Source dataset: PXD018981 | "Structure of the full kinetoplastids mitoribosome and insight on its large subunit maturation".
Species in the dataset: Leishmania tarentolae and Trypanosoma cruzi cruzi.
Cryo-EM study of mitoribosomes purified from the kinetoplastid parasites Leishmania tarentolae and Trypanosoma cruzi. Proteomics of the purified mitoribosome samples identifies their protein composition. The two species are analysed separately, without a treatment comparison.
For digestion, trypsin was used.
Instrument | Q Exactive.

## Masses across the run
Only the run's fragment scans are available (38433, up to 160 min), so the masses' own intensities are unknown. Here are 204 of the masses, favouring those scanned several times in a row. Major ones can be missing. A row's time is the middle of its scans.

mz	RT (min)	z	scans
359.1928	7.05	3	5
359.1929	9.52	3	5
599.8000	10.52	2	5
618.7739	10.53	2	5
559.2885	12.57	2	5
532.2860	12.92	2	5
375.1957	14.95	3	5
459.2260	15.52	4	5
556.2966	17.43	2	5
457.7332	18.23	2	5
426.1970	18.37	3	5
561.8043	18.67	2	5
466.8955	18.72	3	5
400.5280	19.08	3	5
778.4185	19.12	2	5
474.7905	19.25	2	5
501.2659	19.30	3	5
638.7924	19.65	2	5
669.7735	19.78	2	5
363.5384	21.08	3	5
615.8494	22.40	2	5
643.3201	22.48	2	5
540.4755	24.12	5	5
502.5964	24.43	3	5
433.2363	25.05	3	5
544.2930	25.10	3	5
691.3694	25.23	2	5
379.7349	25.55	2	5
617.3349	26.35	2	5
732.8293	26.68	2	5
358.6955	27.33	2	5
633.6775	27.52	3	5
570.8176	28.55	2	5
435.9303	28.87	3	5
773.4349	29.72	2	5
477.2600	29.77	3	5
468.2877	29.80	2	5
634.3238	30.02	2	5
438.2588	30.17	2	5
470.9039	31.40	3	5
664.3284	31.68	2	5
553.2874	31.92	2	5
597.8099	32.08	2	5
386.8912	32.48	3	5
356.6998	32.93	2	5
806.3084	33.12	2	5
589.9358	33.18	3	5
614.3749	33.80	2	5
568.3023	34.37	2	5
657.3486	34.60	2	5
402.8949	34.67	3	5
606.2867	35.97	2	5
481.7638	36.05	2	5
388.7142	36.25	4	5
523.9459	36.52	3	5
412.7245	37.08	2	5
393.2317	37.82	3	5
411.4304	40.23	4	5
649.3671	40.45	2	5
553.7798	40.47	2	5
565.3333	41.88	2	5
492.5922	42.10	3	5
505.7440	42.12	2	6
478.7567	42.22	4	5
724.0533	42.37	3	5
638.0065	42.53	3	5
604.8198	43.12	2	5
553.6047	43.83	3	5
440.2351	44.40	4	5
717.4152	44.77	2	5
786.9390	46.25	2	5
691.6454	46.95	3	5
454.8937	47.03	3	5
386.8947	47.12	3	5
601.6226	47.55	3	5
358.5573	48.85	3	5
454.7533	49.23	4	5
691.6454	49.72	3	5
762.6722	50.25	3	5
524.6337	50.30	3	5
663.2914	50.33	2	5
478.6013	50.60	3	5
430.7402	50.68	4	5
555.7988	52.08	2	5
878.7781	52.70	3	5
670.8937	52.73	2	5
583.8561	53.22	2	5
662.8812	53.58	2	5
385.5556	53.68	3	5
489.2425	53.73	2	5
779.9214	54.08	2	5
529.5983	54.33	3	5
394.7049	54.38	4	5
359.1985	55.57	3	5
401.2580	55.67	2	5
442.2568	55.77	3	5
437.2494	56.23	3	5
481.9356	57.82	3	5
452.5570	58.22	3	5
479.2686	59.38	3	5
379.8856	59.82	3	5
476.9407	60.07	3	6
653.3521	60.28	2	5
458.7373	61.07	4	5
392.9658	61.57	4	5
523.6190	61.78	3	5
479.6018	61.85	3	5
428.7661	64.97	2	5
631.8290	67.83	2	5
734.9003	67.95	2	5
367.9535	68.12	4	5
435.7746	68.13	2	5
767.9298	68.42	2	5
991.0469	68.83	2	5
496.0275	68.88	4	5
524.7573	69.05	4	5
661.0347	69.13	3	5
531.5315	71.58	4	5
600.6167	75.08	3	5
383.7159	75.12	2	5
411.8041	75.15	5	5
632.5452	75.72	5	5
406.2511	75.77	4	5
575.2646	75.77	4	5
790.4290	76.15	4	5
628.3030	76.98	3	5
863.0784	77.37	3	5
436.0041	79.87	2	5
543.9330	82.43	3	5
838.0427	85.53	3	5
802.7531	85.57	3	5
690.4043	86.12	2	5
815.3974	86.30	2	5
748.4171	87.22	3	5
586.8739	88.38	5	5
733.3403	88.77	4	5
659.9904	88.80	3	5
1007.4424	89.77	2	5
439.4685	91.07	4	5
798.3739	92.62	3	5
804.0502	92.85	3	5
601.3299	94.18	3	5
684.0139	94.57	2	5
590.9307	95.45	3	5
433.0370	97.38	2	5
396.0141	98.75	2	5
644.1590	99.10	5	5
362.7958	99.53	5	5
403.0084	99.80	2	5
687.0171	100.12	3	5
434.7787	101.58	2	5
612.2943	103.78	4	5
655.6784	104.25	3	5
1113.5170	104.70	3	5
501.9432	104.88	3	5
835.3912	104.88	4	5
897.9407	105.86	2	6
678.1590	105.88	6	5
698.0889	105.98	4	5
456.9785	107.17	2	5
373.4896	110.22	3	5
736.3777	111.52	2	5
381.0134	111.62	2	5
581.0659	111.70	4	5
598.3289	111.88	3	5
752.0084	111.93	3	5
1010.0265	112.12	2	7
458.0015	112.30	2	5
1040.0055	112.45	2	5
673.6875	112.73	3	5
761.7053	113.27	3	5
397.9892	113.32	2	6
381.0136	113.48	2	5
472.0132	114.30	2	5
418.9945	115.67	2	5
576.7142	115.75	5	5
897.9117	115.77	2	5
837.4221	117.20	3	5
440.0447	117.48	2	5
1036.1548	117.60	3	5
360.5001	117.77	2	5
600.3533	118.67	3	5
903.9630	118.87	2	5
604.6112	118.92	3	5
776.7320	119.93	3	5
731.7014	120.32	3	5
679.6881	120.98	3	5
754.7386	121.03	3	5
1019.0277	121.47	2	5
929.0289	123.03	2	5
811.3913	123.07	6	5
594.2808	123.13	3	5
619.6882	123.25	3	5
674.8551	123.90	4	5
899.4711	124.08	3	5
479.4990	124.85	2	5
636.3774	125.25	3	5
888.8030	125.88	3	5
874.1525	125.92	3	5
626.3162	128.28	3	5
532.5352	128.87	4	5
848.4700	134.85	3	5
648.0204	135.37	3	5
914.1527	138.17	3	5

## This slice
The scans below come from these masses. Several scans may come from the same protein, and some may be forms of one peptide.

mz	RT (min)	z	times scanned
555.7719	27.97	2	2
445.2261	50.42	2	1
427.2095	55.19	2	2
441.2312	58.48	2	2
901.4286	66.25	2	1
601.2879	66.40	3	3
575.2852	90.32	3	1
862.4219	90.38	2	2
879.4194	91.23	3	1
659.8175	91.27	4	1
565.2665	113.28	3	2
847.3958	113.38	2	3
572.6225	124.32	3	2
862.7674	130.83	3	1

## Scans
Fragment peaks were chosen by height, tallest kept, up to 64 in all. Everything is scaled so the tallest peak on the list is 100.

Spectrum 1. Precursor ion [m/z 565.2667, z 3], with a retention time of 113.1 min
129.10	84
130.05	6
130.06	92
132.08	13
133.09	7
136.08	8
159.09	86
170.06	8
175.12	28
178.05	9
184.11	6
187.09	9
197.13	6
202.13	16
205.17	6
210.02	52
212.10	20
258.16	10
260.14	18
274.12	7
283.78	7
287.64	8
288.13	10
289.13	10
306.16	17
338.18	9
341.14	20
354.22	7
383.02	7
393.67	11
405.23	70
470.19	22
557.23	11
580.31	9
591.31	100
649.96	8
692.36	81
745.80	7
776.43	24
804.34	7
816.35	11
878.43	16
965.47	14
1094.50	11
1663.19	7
Interpreted peaks: imm W = 159.09 | y1+ = 175.12 | internal PN-CO = 184.11 | internal PN = 212.10 | b2+ = 260.14 | internal SW = 274.12 | y4-NH3++ = 287.64 | internal WT = 288.13 | y2-NH3+ = 289.13 | y2+ = 306.16 | internal PNE = 341.14 | y3+ = 405.23 | internal PNEE = 470.19 | y4+ = 591.31 | y5+ = 692.36 | b7+ = 816.35 | y6+ = 878.43 | y7+ = 965.47 | y8+ = 1094.50
Best candidate: MKPNEESWTWVMR 0.99
Source protein: Uncharacterized protein (ECC02_006179, A0A7J6Y3S5, Trypanosoma cruzi)

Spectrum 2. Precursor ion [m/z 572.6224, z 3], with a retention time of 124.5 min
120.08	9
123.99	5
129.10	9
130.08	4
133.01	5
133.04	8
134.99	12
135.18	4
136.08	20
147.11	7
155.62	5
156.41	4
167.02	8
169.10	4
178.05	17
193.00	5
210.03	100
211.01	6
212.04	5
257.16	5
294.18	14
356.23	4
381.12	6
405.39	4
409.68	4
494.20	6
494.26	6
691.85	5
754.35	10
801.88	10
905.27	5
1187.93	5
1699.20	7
Interpreted peaks: imm F = 120.08 | y1-H2O+ = 129.10 | y1-NH3+ = 130.08 | imm C(cam) = 133.04 | imm Y = 136.08 | y1+ = 147.11 | y2+ = 294.18 | internal QKV = 356.23 | internal GYC[Carbamidomethyl] = 381.12 | b4+ = 494.20 | y4+ = 494.26 | y11++ = 691.85 | y6+ = 754.35 | y13++ = 801.88
Best candidate: LGYC[Carbamidomethyl]IQKVMEAEFK 0.99
Source protein: Uncharacterized protein (ECC02_006179, A0A7J6Y3S5, Trypanosoma cruzi)

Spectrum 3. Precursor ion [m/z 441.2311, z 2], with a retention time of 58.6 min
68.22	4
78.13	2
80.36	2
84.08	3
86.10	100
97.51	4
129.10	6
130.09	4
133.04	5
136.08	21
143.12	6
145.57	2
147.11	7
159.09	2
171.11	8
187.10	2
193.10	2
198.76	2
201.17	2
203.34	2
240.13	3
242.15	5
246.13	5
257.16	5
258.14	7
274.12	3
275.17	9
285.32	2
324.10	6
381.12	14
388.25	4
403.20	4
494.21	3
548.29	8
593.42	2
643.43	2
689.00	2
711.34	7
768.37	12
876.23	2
Interpreted peaks: imm K-NH3 = 84.08 | imm L/I = 86.10 | y1-H2O+ = 129.10 | y1-NH3+ = 130.09 | imm C(cam) = 133.04 | imm Y = 136.08 | a2+ = 143.12 | y1+ = 147.11 | b2+ = 171.11 | internal IQ = 242.15 | internal C[Carbamidomethyl]I-CO = 246.13 | y2-H2O+ = 257.16 | y2-NH3+ = 258.14 | internal C[Carbamidomethyl]I = 274.12 | y2+ = 275.17 | internal YC[Carbamidomethyl] = 324.10 | internal GYC[Carbamidomethyl] = 381.12 | y3+ = 388.25 | b4+ = 494.21 | y4+ = 548.29 | y5+ = 711.34 | y6+ = 768.37
Best candidate: LGYC[Carbamidomethyl]IQK 0.99
Source protein: Uncharacterized protein (ECC02_006179, A0A7J6Y3S5, Trypanosoma cruzi)

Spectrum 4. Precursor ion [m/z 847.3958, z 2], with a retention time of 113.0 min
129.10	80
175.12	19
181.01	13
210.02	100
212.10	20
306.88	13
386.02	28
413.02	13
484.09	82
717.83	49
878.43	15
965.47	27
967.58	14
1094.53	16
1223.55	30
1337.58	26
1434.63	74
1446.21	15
The same neutral mass as scan 1, in a different charge state and at about the same time. Shared peaks include that scan's y1+, y6+ and y7+.
Interpreted peaks: y1+ = 175.12 | y11++ = 717.83 | y6+ = 878.43 | y7+ = 965.47 | y9+ = 1223.55 | y10+ = 1337.58 | y11+ = 1434.63
Best candidate: MKPNEESWTWVMR 0.99
Source protein: Uncharacterized protein (ECC02_006179, A0A7J6Y3S5, Trypanosoma cruzi)

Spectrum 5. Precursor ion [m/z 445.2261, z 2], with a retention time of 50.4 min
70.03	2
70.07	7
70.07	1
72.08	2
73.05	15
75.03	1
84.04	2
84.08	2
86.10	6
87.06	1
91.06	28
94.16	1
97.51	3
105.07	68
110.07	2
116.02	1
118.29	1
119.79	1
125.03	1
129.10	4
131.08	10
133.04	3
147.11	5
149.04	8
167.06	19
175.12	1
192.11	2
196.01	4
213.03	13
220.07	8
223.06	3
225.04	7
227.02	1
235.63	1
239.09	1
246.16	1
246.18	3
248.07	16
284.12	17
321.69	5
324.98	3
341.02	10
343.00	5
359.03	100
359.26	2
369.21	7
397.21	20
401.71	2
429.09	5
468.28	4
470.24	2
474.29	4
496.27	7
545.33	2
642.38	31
Interpreted peaks: imm P = 70.07 | imm V = 72.08 | imm K-NH3 = 84.08 | imm L/I = 86.10 | y1-H2O+ = 129.10 | imm C(cam) = 133.04 | y1+ = 147.11 | a2+ = 220.07 | y2+ = 246.18 | b2+ = 248.07 | y6++ = 321.69 | y3+ = 359.26 | y7++ = 401.71 | y4+ = 474.29 | y5+ = 545.33 | y6+ = 642.38
Best candidate: SC[Carbamidomethyl]PADLVK 0.99
Source protein: Uncharacterized protein (ECC02_006179, A0A7J6Y3S5, Trypanosoma cruzi)

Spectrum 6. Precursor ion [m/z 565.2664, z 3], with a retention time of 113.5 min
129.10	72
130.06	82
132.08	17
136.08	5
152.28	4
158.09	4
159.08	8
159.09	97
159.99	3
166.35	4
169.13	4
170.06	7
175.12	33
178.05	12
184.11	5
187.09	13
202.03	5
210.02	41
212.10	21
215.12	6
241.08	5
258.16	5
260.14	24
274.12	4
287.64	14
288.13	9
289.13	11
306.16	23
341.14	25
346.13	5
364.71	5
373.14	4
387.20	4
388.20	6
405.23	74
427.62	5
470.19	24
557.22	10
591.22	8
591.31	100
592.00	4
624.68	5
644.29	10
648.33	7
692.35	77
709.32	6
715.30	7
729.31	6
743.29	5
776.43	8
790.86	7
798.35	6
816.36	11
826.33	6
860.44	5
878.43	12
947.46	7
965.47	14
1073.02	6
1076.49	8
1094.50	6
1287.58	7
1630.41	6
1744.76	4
Same neutral mass as scan 4, at another charge and at about the same time. Recurring here: that scan's y1+, y6+ and y7+.
Interpreted peaks: y1-NH3+ = 158.09 | imm W = 159.09 | y1+ = 175.12 | internal PN-CO = 184.11 | internal PN = 212.10 | b2+ = 260.14 | internal SW = 274.12 | y4-NH3++ = 287.64 | internal WT = 288.13 | y2-NH3+ = 289.13 | y2+ = 306.16 | internal PNE = 341.14 | internal NEE = 373.14 | internal TWV = 387.20 | y3-NH3+ = 388.20 | y3+ = 405.23 | internal PNEE = 470.19 | internal PNEES = 557.22 | y4+ = 591.31 | y5+ = 692.35 | y11-NH3++ = 709.32 | b6+ = 729.31 | internal PNEESW = 743.29 | b7-H2O+ = 798.35 | b7+ = 816.36 | y6+ = 878.43 | y7-H2O+ = 947.46 | y7+ = 965.47 | y8-H2O+ = 1076.49 | y8+ = 1094.50
Best candidate: MKPNEESWTWVMR 0.98
Source protein: Uncharacterized protein (ECC02_006179, A0A7J6Y3S5, Trypanosoma cruzi)

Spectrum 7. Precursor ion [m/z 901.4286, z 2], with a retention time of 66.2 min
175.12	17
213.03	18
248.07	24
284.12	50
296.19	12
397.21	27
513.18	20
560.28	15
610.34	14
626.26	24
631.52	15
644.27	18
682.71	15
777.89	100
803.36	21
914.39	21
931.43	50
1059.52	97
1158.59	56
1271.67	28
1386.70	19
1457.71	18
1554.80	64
Against scan 5, this peptide measures about 912.40 Da heavier. Shared peaks include that scan's b2+. Moved by the same mass: that scan's y1+ to 1059.52 (y9+ here), y2+ to 1158.59 (y10+ here), y3+ to 1271.67 (y11+ here), y4+ to 1386.70 (y12+ here), y5+ to 1457.71 (y13+ here).
Interpreted peaks: y1+ = 175.12 | b2+ = 248.07 | internal PAD = 284.12 | internal PADL = 397.21 | b5-H2O+ = 513.18 | y5+ = 560.28 | b6-H2O+ = 626.26 | b6+ = 644.27 | y14++ = 777.89 | y7+ = 803.36 | y8-NH3+ = 914.39 | y8+ = 931.43 | y9+ = 1059.52 | y10+ = 1158.59 | y11+ = 1271.67 | y12+ = 1386.70 | y13+ = 1457.71 | y14+ = 1554.80
Best candidate: SC[Carbamidomethyl]PADLVKQNEANAER 0.99
Source protein: Uncharacterized protein (ECC02_006179, A0A7J6Y3S5, Trypanosoma cruzi)

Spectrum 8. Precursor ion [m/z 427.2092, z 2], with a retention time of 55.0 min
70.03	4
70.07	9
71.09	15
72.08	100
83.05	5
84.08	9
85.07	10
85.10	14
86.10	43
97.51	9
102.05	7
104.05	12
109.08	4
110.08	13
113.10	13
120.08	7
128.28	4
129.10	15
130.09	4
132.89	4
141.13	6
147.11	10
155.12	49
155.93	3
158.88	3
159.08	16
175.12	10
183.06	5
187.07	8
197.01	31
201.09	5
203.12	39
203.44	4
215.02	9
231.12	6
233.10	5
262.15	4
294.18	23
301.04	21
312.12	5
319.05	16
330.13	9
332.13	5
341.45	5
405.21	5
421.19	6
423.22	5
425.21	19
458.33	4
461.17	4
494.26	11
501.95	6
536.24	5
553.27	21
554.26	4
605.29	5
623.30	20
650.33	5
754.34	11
Relative to scan 2, the neutral mass is about 862.44 Da lighter. Recurring here: that scan's y1+, y2+, y4+ and y6+.
Interpreted peaks: imm V = 72.08 | imm K-NH3 = 84.08 | imm E = 102.05 | imm M = 104.05 | imm F = 120.08 | y1-H2O+ = 129.10 | y1-NH3+ = 130.09 | y1+ = 147.11 | a2+ = 203.12 | b2+ = 231.12 | y2+ = 294.18 | internal EAE = 330.13 | internal MEA = 332.13 | y3-H2O+ = 405.21 | y3+ = 423.22 | internal MEAE = 461.17 | y4+ = 494.26 | y5-H2O+ = 605.29 | y5+ = 623.30 | y6+ = 754.34
Best candidate: VMEAEFK 0.99
Source protein: Uncharacterized protein (ECC02_006179, A0A7J6Y3S5, Trypanosoma cruzi)

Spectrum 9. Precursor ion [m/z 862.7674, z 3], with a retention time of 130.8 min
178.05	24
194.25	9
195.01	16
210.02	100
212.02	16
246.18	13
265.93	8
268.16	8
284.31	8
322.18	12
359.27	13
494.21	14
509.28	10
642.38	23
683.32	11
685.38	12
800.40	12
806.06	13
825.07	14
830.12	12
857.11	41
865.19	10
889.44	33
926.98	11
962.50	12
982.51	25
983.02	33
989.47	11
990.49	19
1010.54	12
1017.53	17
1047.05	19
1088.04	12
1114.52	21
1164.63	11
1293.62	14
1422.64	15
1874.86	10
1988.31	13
Relative to scan 2, the neutral mass is about 870.43 Da heavier. Recurring here: scan 2's b4+. Shifted by that mass: scan 2's y1+ to 1017.53 (y9+ here), y2+ to 1164.63 (y10+ here).
Interpreted peaks: y2+ = 246.18 | y3+ = 359.27 | b4+ = 494.21 | y9++ = 509.28 | y6+ = 642.38 | y20+++ = 806.06 | y8+ = 889.44 | b8+ = 962.50 | y17++ = 990.49 | y9+ = 1017.53 | y18++ = 1047.05 | b19++ = 1114.52 | y10+ = 1164.63 | b11+ = 1293.62
Best candidate: LGYC[Carbamidomethyl]IQKVMEAEFKSC[Carbamidomethyl]PADLVK 0.90
Source protein: Uncharacterized protein (ECC02_006179, A0A7J6Y3S5, Trypanosoma cruzi)

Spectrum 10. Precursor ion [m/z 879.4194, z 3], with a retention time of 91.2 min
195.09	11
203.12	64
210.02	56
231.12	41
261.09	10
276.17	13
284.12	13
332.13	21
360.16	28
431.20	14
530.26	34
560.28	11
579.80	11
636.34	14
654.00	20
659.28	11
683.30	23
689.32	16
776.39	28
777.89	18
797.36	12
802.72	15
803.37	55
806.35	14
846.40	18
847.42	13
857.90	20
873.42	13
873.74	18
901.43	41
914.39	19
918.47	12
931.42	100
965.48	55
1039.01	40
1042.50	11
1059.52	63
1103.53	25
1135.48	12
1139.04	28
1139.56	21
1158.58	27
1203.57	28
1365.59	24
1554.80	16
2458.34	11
Compared with scan 7, the neutral mass is about 834.39 Da heavier. Shared peaks include that scan's y5+, y7+, y8+, y9+, y10+, y14+ and y14++.
Interpreted peaks: a2+ = 203.12 | b2+ = 231.12 | internal ME = 261.09 | internal FK = 276.17 | internal PAD = 284.12 | internal MEA = 332.13 | b3+ = 360.16 | b4+ = 431.20 | y9++ = 530.26 | y5+ = 560.28 | y10++ = 579.80 | y11++ = 636.34 | b12++ = 683.30 | y6+ = 689.32 | y14++ = 777.89 | y21+++ = 802.72 | y7+ = 803.37 | y22+++ = 846.40 | y15++ = 857.90 | prec-H2O+++ = 873.42 | prec-NH3+++ = 873.74 | y16++ = 901.43 | y8-NH3+ = 914.39 | y8+ = 931.42 | y17++ = 965.48 | y18++ = 1039.01 | y9-NH3+ = 1042.50 | y9+ = 1059.52 | y19++ = 1103.53 | y20++ = 1139.04 | y10+ = 1158.58 | y21++ = 1203.57 | b12+ = 1365.59 | y14+ = 1554.80
Best candidate: VMEAEFKSC[Carbamidomethyl]PADLVKQNEANAER 0.99
Source protein: Uncharacterized protein (ECC02_006179, A0A7J6Y3S5, Trypanosoma cruzi)

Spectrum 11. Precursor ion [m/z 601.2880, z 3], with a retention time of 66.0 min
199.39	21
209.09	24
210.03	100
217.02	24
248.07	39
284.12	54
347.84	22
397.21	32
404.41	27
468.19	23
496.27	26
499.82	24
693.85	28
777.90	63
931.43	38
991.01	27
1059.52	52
Same neutral mass as scan 7, in a different charge state and at about the same time. Shared peaks include scan 7's b2+, y8+, y9+ and y14++.
Interpreted peaks: b2+ = 248.07 | internal PAD = 284.12 | internal PADL = 397.21 | internal PADLV = 496.27 | y12++ = 693.85 | y14++ = 777.90 | y8+ = 931.43 | y9+ = 1059.52
Best candidate: SC[Carbamidomethyl]PADLVKQNEANAER 0.90
Source protein: Uncharacterized protein (ECC02_006179, A0A7J6Y3S5, Trypanosoma cruzi)

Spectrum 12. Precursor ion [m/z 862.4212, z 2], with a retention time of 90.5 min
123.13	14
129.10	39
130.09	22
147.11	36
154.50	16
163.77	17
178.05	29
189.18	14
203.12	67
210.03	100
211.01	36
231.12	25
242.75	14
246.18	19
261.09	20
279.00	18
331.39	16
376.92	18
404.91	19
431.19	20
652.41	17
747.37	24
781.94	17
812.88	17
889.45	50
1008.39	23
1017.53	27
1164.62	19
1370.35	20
Relative to scan 9, the neutral mass is about 862.45 Da lighter. The peaks in common include that scan's y2+, y8+, y9+ and y10+.
Interpreted peaks: y1-H2O+ = 129.10 | y1-NH3+ = 130.09 | y1+ = 147.11 | a2+ = 203.12 | b2+ = 231.12 | y2+ = 246.18 | b4+ = 431.19 | y13++ = 747.37 | y14++ = 812.88 | y8+ = 889.45 | y9+ = 1017.53 | y10+ = 1164.62
Best candidate: VMEAEFKSC[Carbamidomethyl]PADLVK 0.99
Source protein: Uncharacterized protein (ECC02_006179, A0A7J6Y3S5, Trypanosoma cruzi)

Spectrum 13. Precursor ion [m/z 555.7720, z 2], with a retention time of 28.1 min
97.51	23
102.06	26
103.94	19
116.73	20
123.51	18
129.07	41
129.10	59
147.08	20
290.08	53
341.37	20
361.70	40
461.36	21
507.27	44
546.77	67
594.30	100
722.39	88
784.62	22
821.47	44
Interpreted peaks: a1+ = 102.06 | b2+ = 290.08 | y6++ = 361.70 | y4+ = 507.27 | prec-H2O++ = 546.77 | y5+ = 594.30 | y6+ = 722.39 | y7+ = 821.47
Best candidate: EC[Carbamidomethyl]VKSGQFR 0.99
Source protein: Uncharacterized protein (ECC02_006179, A0A7J6Y3S5, Trypanosoma cruzi)

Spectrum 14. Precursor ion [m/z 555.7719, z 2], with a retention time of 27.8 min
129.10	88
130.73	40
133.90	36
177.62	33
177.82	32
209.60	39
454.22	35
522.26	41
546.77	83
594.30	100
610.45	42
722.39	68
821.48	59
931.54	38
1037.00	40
Same precursor as scan 13 and at about the same time. Recurring here: that scan's y5+, y6+ and y7+.
Interpreted peaks: prec-H2O++ = 546.77 | y5+ = 594.30 | y6+ = 722.39 | y7+ = 821.48
Best candidate: EC[Carbamidomethyl]VKSGQFR 0.90
Source protein: Uncharacterized protein (ECC02_006179, A0A7J6Y3S5, Trypanosoma cruzi)

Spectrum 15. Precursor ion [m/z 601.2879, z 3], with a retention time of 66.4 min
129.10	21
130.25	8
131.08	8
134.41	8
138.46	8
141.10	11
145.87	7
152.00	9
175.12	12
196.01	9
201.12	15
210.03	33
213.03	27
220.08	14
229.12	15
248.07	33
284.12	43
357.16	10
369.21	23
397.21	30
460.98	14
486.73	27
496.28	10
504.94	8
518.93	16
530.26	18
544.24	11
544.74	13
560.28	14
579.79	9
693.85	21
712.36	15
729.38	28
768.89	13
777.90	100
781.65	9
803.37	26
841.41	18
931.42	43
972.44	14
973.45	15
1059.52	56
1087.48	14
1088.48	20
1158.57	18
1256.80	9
The same precursor as scan 11 and at about the same time. The peaks in common include scan 11's b2+, y8+, y9+, y12++ and y14++.
Interpreted peaks: y1+ = 175.12 | internal DL-CO = 201.12 | a2+ = 220.08 | internal DL = 229.12 | b2+ = 248.07 | internal PAD = 284.12 | internal PADL = 397.21 | internal PADLV = 496.28 | y14+++ = 518.93 | y9++ = 530.26 | y5+ = 560.28 | y10++ = 579.79 | y12++ = 693.85 | y13++ = 729.38 | y14-H2O++ = 768.89 | y14++ = 777.90 | y7+ = 803.37 | y8+ = 931.42 | y9+ = 1059.52 | y10+ = 1158.57
Best candidate: SC[Carbamidomethyl]PADLVKQNEANAER 0.99
Source protein: Uncharacterized protein (ECC02_006179, A0A7J6Y3S5, Trypanosoma cruzi)

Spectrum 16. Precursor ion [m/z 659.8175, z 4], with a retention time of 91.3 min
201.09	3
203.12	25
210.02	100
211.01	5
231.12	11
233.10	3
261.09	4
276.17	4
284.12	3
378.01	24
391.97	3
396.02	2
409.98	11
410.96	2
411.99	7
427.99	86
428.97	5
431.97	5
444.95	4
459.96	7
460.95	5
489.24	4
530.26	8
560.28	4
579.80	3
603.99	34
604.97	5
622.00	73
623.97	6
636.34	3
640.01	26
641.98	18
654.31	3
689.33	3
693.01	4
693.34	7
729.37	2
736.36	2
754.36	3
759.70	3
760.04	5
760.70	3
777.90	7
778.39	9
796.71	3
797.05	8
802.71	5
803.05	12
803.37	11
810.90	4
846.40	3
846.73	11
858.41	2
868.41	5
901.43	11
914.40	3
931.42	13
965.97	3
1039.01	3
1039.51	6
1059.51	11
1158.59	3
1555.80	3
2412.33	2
Same neutral mass as scan 10, in a different charge state and at about the same time. The peaks in common include that scan's y9++, y10+, y10++, y11++, y14++, y16++, y21+++ and y22+++.
Interpreted peaks: a2+ = 203.12 | b2+ = 231.12 | internal PAD = 284.12 | y4+ = 489.24 | y9++ = 530.26 | y5+ = 560.28 | y10++ = 579.80 | y11++ = 636.34 | y6+ = 689.33 | y18+++ = 693.01 | y18+++ 13C = 693.34 | y13++ = 729.37 | y20+++ = 759.70 | y14++ = 777.90 | y21+++ = 802.71 | y21+++ 13C = 803.05 | y7+ = 803.37 | y22+++ = 846.40 | y16++ = 901.43 | y8-NH3+ = 914.40 | y8+ = 931.42 | b17-NH3++ = 965.97 | b18++ = 1039.01 | b18++ 13C = 1039.51 | y9+ = 1059.51 | y10+ = 1158.59
Best candidate: VMEAEFKSC[Carbamidomethyl]PADLVKQNEANAER 0.99
Source protein: Uncharacterized protein (ECC02_006179, A0A7J6Y3S5, Trypanosoma cruzi)

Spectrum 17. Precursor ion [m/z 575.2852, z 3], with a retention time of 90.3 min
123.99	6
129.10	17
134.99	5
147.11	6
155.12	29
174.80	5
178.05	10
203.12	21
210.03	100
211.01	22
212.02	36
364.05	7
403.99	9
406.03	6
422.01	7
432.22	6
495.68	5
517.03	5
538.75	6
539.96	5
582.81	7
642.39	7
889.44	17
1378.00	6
Against scan 10, the neutral mass is about 912.40 Da lighter. Moved by the same mass, divided by the ion's charge: that scan's y9+ to 147.11 (y1+ here), y14+ to 642.39 (y6+ here), y18++ to 582.81 (y10++ here).
Interpreted peaks: y1-H2O+ = 129.10 | y1+ = 147.11 | a2+ = 203.12 | y10++ = 582.81 | y6+ = 642.39 | y8+ = 889.44
Best candidate: VMEAEFKSC[Carbamidomethyl]PADLVK 0.90
Source protein: Uncharacterized protein (ECC02_006179, A0A7J6Y3S5, Trypanosoma cruzi)

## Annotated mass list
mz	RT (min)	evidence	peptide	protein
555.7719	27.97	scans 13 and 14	EC[Carbamidomethyl]VKSGQFR	Uncharacterized protein (A0A7J6Y3S5)
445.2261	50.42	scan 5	SC[Carbamidomethyl]PADLVK	Uncharacterized protein (A0A7J6Y3S5)
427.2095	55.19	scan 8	VMEAEFK	Uncharacterized protein (A0A7J6Y3S5)
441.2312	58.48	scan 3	LGYC[Carbamidomethyl]IQK	Uncharacterized protein (A0A7J6Y3S5)
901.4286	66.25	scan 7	SC[Carbamidomethyl]PADLVKQNEANAER	Uncharacterized protein (A0A7J6Y3S5)
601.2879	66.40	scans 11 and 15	SC[Carbamidomethyl]PADLVKQNEANAER	Uncharacterized protein (A0A7J6Y3S5)
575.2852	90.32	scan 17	VMEAEFKSC[Carbamidomethyl]PADLVK	Uncharacterized protein (A0A7J6Y3S5)
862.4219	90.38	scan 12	VMEAEFKSC[Carbamidomethyl]PADLVK	Uncharacterized protein (A0A7J6Y3S5)
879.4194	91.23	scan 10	VMEAEFKSC[Carbamidomethyl]PADLVKQNEANAER	Uncharacterized protein (A0A7J6Y3S5)
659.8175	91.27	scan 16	VMEAEFKSC[Carbamidomethyl]PADLVKQNEANAER	Uncharacterized protein (A0A7J6Y3S5)
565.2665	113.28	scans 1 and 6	MKPNEESWTWVMR	Uncharacterized protein (A0A7J6Y3S5)
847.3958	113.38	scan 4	MKPNEESWTWVMR	Uncharacterized protein (A0A7J6Y3S5)
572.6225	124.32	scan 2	LGYC[Carbamidomethyl]IQKVMEAEFK	Uncharacterized protein (A0A7J6Y3S5)
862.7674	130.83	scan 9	LGYC[Carbamidomethyl]IQKVMEAEFKSC[Carbamidomethyl]PADLVK	Uncharacterized protein (A0A7J6Y3S5)

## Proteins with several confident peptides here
- Scans 1, 2, 3, 4, 5, 6, 7, 8, 9, 10, 11, 12, 13, 14, 15, 16 and 17: 10 peptides of Uncharacterized protein (ECC02_006179, A0A7J6Y3S5, Trypanosoma cruzi). These scans cover residues 187-238 of its 262 residues.